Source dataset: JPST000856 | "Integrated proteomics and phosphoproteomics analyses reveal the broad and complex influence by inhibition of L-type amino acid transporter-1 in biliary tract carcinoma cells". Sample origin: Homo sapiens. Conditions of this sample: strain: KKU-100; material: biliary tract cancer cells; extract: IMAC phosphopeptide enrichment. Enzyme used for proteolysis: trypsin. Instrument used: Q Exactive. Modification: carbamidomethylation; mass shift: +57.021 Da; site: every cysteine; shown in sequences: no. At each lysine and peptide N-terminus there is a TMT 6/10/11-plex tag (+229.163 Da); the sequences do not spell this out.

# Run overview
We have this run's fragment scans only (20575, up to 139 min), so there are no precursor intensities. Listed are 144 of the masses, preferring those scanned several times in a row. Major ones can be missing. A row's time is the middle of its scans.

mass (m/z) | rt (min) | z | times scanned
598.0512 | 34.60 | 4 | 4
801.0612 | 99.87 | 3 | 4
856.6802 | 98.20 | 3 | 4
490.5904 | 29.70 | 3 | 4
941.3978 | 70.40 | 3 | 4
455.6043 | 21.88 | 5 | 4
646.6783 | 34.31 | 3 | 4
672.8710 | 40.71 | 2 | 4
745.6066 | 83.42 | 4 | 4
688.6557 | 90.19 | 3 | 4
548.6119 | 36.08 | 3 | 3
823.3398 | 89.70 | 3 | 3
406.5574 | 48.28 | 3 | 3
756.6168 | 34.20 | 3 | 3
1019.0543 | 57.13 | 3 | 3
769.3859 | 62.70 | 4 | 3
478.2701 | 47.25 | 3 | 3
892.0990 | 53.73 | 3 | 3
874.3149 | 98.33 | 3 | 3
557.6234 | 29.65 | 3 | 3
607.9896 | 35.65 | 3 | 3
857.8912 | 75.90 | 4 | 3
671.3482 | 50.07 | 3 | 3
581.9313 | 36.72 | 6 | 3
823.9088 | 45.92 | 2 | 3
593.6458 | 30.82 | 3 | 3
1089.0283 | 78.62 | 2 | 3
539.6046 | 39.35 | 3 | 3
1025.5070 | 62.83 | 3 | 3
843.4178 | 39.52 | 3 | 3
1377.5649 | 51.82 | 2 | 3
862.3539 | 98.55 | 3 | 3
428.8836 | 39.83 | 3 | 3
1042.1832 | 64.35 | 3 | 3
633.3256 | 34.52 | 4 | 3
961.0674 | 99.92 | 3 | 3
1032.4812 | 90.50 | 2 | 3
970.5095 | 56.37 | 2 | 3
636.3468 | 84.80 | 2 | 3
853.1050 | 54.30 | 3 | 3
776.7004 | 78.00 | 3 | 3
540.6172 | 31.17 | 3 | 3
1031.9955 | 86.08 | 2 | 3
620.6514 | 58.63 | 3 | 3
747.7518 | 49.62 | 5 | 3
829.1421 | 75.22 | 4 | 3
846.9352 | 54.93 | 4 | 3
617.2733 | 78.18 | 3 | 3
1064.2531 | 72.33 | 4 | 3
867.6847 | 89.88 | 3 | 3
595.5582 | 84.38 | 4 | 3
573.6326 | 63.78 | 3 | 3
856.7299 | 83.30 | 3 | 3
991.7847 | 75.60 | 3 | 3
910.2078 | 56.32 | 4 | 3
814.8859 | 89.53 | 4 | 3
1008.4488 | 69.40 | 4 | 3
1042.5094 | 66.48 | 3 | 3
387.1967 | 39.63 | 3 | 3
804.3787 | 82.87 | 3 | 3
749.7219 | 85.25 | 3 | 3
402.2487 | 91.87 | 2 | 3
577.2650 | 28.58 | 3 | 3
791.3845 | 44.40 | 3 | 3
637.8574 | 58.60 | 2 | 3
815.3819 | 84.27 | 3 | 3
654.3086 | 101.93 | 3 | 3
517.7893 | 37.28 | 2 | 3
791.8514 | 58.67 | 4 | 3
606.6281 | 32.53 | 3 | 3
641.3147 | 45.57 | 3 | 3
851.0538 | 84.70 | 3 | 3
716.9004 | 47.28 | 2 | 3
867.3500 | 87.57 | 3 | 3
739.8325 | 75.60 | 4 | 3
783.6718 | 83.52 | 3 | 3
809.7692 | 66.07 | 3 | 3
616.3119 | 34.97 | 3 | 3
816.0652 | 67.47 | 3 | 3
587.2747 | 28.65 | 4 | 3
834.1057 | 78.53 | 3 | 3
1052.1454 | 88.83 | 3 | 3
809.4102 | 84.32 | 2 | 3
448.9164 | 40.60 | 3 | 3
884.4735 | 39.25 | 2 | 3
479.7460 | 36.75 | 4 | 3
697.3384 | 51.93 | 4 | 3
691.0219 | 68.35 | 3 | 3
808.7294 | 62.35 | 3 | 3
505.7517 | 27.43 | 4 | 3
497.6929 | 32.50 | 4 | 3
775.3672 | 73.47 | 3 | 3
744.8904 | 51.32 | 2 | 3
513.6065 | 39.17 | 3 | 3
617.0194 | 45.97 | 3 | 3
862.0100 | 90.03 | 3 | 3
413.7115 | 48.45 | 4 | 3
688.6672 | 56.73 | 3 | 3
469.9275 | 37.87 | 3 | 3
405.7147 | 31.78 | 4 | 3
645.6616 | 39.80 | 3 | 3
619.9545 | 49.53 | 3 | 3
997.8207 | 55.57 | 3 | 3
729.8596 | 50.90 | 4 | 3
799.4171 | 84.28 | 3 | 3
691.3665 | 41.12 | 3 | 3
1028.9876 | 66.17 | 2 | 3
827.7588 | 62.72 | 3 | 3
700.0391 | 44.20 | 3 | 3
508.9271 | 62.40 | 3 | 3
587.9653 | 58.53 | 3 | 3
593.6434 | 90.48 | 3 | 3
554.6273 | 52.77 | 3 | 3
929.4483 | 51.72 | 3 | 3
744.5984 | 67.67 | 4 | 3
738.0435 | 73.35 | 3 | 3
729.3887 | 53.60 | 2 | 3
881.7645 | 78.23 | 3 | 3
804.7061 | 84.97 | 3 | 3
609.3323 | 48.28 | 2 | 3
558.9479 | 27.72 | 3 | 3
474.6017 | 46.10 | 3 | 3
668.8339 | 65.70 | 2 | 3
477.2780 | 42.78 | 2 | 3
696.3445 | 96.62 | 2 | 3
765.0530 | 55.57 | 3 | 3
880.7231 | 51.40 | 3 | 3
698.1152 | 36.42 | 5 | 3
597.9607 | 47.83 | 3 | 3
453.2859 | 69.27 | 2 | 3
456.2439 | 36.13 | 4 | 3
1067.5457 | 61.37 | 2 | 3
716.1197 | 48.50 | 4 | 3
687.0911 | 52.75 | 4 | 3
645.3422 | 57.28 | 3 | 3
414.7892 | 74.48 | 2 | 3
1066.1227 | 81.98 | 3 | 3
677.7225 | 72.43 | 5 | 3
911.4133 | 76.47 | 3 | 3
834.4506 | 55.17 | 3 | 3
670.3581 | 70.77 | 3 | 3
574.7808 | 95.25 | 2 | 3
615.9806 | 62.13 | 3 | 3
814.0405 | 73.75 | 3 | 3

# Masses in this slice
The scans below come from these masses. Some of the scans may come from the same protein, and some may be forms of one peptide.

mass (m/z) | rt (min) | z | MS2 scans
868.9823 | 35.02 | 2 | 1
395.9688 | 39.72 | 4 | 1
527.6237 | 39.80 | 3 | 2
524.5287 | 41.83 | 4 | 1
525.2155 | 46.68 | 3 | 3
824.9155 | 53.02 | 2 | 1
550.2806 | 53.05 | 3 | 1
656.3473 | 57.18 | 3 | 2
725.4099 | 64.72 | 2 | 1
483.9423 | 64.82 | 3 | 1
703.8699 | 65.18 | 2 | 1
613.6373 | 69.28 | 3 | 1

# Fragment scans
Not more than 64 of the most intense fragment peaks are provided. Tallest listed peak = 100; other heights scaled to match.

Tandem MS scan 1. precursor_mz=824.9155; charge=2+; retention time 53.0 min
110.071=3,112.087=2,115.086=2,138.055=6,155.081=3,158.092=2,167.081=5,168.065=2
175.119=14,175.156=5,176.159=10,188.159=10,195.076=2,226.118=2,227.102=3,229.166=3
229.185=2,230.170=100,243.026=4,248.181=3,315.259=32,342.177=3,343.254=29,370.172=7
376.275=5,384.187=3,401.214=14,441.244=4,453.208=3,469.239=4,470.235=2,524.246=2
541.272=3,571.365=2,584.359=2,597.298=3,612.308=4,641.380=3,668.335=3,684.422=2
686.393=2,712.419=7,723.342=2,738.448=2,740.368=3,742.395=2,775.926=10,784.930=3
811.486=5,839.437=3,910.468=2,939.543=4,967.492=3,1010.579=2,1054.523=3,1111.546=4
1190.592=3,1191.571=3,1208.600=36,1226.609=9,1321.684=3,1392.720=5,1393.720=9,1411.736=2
Match: LPGSGAVQAAS[+79.9663]PER
Probability: 99%
Protein: Threonylcarbamoyl-AMP synthase (YRDC, Q86U90)
Labelled peaks: 230.170 whole tag, 1208.600 y_13-98, 315.259 a_1, 343.254 b_1, 401.214 y_3, 175.119 y_1, 775.926 parent-98^2, 712.419 b_6, 370.172 int(PGSGA), 811.486 b_7, 1111.546 y_12-98, 612.308 y_6-98, 469.239 int(PGSGAV), 939.543 b_8, 384.187 y_3-17, 1054.523 y_11-98, 641.380 b_5, 967.492 y_10-98, 541.272 y_5-98, 740.368 y_7-98, 839.437 y_8-98, 155.081 int(PG), 227.102 int(PE), 112.087 R-17 immonium, 470.235 y_4-98, 684.422 a_6, 158.092 y_1-17, 1010.579 b_9, 584.359 b_4, 910.468 y_9-98

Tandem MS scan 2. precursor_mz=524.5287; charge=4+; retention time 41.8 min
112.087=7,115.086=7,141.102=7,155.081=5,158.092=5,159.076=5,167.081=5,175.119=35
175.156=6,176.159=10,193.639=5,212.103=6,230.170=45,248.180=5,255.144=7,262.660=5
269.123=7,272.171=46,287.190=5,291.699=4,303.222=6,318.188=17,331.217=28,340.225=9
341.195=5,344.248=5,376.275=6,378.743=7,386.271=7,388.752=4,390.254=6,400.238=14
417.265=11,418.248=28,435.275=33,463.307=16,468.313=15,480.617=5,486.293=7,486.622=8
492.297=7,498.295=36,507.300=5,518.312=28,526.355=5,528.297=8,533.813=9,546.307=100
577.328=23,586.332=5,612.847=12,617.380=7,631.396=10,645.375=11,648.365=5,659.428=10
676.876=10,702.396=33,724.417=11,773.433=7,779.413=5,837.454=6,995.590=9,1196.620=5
Match: TSQVGAASAPAKES[+79.9663]PR
Probability: 99%
Protein: Treacle protein (TCOF1, Q13428)
Labelled peaks: 546.307 b_3, 272.171 y_2, 230.170 whole tag, 498.295 y_7-98^2, 175.119 y_1, 702.396 b_5, 518.312 a_3, 418.248 b_2, 331.217 b_1, 577.328 y_9-98^2, 400.238 b_2-18, 612.847 y_10-98^2, 645.375 b_4, 676.876 y_12-98^2, 533.813 y_8-98^2, 528.297 b_3-18, 773.433 b_6, 112.087 R-17 immonium, 617.380 a_4, 255.144 y_2-17, 303.222 a_1, 390.254 a_2, 159.076 int(AS), 158.092 y_1-17, 526.355 int(PAK), 648.365 y_11-98^2, 341.195 y_3-98

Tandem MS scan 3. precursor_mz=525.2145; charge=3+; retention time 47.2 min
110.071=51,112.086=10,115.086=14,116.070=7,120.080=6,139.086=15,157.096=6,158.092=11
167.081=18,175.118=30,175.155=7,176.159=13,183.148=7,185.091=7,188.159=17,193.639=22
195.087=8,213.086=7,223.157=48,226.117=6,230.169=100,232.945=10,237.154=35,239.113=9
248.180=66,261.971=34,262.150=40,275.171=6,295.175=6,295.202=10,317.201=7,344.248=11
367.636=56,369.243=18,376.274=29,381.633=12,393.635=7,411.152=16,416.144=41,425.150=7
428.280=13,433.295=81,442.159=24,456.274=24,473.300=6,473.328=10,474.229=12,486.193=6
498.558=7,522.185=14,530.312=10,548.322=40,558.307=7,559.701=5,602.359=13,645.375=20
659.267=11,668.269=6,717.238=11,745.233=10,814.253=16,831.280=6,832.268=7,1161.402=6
Match: SSGIS[+79.9663]PCFS[+79.9663]SR
Probability: 65%
Could also be: SS[+79.9663]GIS[+79.9663]PCFSSR 15%; another sequence or form 20%
The site of the modification is ambiguous.
Protein: Transcriptional activator GLI3 (GLI3, P10071)
Labelled peaks under the best match: 230.169 whole tag, 262.150 y_2, 175.118 y_1, 158.092 y_1-17, 112.086 R-17 immonium, 317.201 b_1, 120.080 F immonium

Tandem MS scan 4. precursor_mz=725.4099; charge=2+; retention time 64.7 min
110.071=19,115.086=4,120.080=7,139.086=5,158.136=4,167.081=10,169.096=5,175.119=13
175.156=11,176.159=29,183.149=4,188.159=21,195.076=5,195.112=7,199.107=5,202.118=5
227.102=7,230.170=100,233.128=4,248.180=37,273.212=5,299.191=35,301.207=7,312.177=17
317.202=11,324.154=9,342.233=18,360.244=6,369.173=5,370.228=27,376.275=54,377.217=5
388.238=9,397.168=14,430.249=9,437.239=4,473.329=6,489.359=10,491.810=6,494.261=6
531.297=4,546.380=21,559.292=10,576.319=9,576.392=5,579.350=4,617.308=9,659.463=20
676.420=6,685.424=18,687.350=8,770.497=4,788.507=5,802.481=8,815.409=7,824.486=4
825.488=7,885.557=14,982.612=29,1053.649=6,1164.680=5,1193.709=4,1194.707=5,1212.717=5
Match: S[+79.9663]APPELGIK
Probability: 99%
Protein: Rho-related GTP-binding protein RhoV (RHOV, Q96L33)
Labelled peaks: 230.170 whole tag, 376.275 y_1, 982.612 y_7, 370.228 b_2-98, 546.380 y_3, 659.463 y_4, 885.557 y_6, 397.168 b_1, 489.359 y_2, 324.154 int(PPE), 494.261 int(PPELG), 1053.649 y_8, 491.810 y_7^2, 676.420 parent-98^2, 369.173 a_1, 788.507 y_5, 437.239 int(PPEL), 770.497 y_5-18

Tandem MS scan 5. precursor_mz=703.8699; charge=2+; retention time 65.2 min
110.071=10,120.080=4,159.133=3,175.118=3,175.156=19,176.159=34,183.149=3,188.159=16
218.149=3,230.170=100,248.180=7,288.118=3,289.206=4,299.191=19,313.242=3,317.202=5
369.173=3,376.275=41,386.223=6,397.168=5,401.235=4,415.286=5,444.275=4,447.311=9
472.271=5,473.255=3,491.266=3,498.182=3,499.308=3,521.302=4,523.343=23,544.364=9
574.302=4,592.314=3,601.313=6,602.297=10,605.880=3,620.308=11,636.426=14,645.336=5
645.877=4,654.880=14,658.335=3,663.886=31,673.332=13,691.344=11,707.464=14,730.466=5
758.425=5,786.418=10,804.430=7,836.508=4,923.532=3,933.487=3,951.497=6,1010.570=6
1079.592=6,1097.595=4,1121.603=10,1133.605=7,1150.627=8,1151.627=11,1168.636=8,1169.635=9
Match: S[+79.9663]SSEALFK
Probability: 98%
Protein: Protein AF-9 (MLLT3, P42568)
Labelled peaks: 230.170 whole tag, 376.275 y_1, 523.343 y_2, 654.880 parent-98^2, 636.426 y_3, 707.464 y_4, 673.332 b_5-98, 602.297 b_4-98, 786.418 b_6-98, 1010.570 y_7, 386.223 b_2-98, 397.168 b_1, 836.508 y_5, 120.080 F immonium, 923.532 y_6, 933.487 b_7-98, 288.118 int(SEA), 473.255 b_3-98, 369.173 a_1

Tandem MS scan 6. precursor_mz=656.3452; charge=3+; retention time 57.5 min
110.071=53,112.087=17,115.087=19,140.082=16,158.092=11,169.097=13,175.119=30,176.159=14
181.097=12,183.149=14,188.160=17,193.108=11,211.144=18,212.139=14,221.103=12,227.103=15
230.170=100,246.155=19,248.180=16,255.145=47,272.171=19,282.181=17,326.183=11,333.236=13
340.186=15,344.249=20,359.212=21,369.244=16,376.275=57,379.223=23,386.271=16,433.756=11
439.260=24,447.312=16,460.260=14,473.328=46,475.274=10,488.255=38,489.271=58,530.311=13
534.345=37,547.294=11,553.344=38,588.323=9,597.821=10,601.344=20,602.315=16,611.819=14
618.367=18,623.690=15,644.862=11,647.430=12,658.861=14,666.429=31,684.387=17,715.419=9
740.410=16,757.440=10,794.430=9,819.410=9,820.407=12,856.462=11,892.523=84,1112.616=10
Match: RPPIS[+79.9663]DSEELSAK
Probability: 95%
Protein: Protein AF-9 (MLLT3, P42568)
Labelled peaks: 230.170 whole tag, 376.275 y_1, 534.345 y_3, 439.260 b_6-98^2, 112.087 R-17 immonium, 282.181 b_3-17^2, 386.271 b_1, 447.312 y_2, 623.690 parent-98^3, 611.819 b_9-98^2, 647.430 y_4, 547.294 b_8-98^2
Probable co-eluting peptide: EELRHT[+79.9663]PELPLAPR [z=3] - 175.119 y_1, 272.171 y_2, 488.255 b_2, 553.344 y_5, 666.429 y_6, 757.440 b_4, 892.523 y_8

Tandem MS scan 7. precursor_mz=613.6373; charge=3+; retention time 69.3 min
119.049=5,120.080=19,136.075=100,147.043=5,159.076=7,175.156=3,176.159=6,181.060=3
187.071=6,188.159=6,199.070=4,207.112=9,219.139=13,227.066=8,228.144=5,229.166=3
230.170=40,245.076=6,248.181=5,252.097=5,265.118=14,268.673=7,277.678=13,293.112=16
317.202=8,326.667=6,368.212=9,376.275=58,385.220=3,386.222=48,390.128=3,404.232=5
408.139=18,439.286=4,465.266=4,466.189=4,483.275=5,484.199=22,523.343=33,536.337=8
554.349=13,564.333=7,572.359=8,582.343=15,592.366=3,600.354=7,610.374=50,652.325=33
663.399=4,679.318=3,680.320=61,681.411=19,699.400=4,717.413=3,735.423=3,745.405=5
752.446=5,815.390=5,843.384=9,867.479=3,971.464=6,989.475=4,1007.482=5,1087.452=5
Match: no peptide assigned

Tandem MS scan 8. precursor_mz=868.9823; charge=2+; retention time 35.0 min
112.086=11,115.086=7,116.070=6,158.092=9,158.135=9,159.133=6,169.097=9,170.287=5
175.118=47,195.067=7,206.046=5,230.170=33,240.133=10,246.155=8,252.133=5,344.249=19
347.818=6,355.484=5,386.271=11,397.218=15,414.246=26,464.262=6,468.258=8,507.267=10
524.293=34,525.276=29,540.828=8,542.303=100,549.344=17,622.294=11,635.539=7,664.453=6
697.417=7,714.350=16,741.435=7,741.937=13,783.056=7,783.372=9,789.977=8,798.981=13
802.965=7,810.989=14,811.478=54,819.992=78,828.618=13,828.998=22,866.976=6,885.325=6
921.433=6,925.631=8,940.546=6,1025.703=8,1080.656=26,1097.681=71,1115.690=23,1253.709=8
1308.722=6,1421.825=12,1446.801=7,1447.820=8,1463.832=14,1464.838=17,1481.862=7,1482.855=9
Match: RKLS[+79.9663]GDQPAAR
Probability: 99%
Protein: Treacle protein (TCOF1, Q13428)
Labelled peaks: 542.303 y_5, 819.992 parent-98^2, 1097.681 b_6-98, 175.118 y_1, 230.170 whole tag, 525.276 y_5-17, 414.246 y_4, 549.344 b_6-98^2, 714.350 y_7, 397.218 y_4-17, 828.618 a_3, 386.271 b_1, 112.086 R-17 immonium, 240.133 int(PAA), 783.372 y_8-98, 158.092 y_1-17, 169.097 int(PA), 925.631 b_4-98, 246.155 y_2, 1253.709 y_10-98, 697.417 b_9-98^2

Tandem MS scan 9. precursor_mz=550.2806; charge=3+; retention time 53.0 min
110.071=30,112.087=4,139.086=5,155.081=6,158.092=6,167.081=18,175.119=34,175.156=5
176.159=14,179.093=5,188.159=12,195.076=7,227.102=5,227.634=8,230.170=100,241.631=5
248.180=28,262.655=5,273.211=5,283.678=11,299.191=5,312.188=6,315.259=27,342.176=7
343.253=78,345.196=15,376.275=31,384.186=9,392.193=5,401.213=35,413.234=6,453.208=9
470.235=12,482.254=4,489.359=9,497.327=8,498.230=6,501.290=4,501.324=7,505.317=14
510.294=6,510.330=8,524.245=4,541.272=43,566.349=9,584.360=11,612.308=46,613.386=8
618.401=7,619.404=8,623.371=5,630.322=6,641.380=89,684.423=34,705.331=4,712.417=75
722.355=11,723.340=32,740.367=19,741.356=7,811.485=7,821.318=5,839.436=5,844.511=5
The same neutral mass as scan 1, in a different charge state and at about the same time. The peaks in common include scan 1's b_1, b_4, b_5, b_6, b_7, y_1 and y_3.
Match: LPGSGAVQAAS[+79.9663]PER
Probability: 99%
Protein: Threonylcarbamoyl-AMP synthase (YRDC, Q86U90)
Labelled peaks: 230.170 whole tag, 641.380 b_5, 343.253 b_1, 712.417 b_6, 612.308 y_6-98, 541.272 y_5-98, 401.213 y_3, 684.423 a_6, 175.119 y_1, 315.259 a_1, 740.367 y_7-98, 470.235 y_4-98, 584.360 b_4, 384.186 y_3-17, 566.349 b_4-18, 497.327 b_3, 613.386 a_5, 811.485 b_7, 155.081 int(PG), 158.092 y_1-17, 839.436 y_8-98, 227.102 int(PE), 821.318 y_7-17, 623.371 b_5-18, 112.087 R-17 immonium

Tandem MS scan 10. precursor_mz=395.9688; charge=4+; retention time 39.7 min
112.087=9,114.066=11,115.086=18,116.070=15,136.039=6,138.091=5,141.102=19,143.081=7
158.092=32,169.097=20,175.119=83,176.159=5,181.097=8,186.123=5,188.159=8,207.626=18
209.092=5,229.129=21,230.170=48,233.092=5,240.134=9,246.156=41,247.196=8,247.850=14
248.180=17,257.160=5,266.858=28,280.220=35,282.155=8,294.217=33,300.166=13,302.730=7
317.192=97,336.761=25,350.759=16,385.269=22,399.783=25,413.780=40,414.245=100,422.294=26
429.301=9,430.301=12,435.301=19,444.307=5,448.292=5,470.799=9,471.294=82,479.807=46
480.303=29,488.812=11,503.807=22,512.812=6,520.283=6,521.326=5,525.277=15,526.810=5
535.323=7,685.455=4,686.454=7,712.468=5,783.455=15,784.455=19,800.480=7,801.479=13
Against scan 8, the neutral mass is about 156.10 Da lighter. Recurring here: scan 8's y_1, y_2 and y_4.
Match: KLS[+79.9663]GDQPAAR
Probability: 99%
Protein: Treacle protein (TCOF1, Q13428)
Labelled peaks: 414.245 y_4, 317.192 y_3, 175.119 y_1, 471.294 b_5-98^2, 230.170 whole tag, 246.156 y_2, 413.780 b_4-98^2, 294.217 b_1^2, 158.092 y_1-17, 385.269 b_3-98^2, 229.129 y_2-17, 169.097 int(PA), 141.102 int(PA-28), 207.626 y_4^2, 115.086 int(AA-28), 350.759 b_2^2, 525.277 y_5-17, 300.166 y_3-17, 112.087 R-17 immonium, 240.134 int(PAA), 143.081 int(AA), 535.323 b_6-98^2, 520.283 b_5^2

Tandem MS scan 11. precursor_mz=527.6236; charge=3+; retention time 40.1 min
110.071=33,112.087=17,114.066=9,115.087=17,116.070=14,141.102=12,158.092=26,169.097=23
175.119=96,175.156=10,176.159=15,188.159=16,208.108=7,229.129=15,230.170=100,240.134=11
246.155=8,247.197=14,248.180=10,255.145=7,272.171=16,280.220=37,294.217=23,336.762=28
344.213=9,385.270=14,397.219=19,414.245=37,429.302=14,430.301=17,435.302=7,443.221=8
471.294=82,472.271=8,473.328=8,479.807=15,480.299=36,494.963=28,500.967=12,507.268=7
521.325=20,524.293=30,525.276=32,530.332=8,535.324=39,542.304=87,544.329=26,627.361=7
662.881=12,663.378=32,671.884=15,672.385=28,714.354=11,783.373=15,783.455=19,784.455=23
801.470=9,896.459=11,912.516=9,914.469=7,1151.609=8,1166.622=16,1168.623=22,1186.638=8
Same neutral mass as scan 10, in a different charge state and at about the same time. Shared peaks include that scan's b_1^2, y_1, y_2 and y_4.
Match: KLS[+79.9663]GDQPAAR
Probability: 99%
Protein: Treacle protein (TCOF1, Q13428)
Labelled peaks: 230.170 whole tag, 175.119 y_1, 542.304 y_5, 471.294 b_5-98^2, 535.324 b_6-98^2, 414.245 y_4, 525.276 y_5-17, 494.963 parent-98^3, 158.092 y_1-17, 294.217 b_1^2, 397.219 y_4-17, 112.087 R-17 immonium, 783.373 y_8-98, 229.129 y_2-17, 385.270 b_3-98^2, 714.354 y_7, 240.134 int(PAA), 896.459 y_9-98, 246.155 y_2

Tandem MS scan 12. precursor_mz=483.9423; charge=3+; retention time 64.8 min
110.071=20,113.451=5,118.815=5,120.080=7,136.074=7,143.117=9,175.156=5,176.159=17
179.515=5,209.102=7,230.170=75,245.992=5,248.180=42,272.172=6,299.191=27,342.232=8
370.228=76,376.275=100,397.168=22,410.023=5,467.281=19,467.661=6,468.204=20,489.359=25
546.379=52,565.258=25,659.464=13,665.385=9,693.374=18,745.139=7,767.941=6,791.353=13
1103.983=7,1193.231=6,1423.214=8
The same neutral mass as scan 4, in a different charge state and at about the same time. Recurring here: that scan's b_1, y_1, y_2, y_3 and y_4.
Match: S[+79.9663]APPELGIK
Probability: 99%
Protein: Rho-related GTP-binding protein RhoV (RHOV, Q96L33)
Labelled peaks: 376.275 y_1, 370.228 b_2-98, 230.170 whole tag, 546.379 y_3, 565.258 b_3, 489.359 y_2, 397.168 b_1, 468.204 b_2, 467.281 b_3-98, 693.374 b_5-98, 659.464 y_4, 791.353 b_5

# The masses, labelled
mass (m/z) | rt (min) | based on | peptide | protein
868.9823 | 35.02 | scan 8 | RKLS[+79.9663]GDQPAAR | TCOF1
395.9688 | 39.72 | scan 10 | KLS[+79.9663]GDQPAAR | TCOF1
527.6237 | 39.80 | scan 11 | KLS[+79.9663]GDQPAAR | TCOF1
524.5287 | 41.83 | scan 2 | TSQVGAASAPAKES[+79.9663]PR | TCOF1
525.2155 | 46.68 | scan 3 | SSGIS[+79.9663]PCFS[+79.9663]SR (site uncertain) | GLI3
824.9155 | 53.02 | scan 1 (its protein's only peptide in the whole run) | LPGSGAVQAAS[+79.9663]PER | YRDC (rests on one peptide)
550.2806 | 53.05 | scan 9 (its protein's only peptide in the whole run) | LPGSGAVQAAS[+79.9663]PER | YRDC (rests on one peptide)
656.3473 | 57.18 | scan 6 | RPPIS[+79.9663]DSEELSAK | MLLT3
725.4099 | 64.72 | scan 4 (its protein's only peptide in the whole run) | S[+79.9663]APPELGIK | RHOV (rests on one peptide)
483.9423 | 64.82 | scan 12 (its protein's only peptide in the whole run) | S[+79.9663]APPELGIK | RHOV (rests on one peptide)
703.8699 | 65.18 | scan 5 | S[+79.9663]SSEALFK | MLLT3
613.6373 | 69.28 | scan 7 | unlabelled | -

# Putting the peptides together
- Scans 2, 8, 10 and 11: 3 peptides of Treacle protein (TCOF1, Q13428). These scans cover residues 368-383 and 1347-1357 of its 1488 residues.
- Scans 5 and 6: 2 peptides of Protein AF-9 (MLLT3, P42568). These scans cover residues 284-296 and 301-308 of its 568 residues.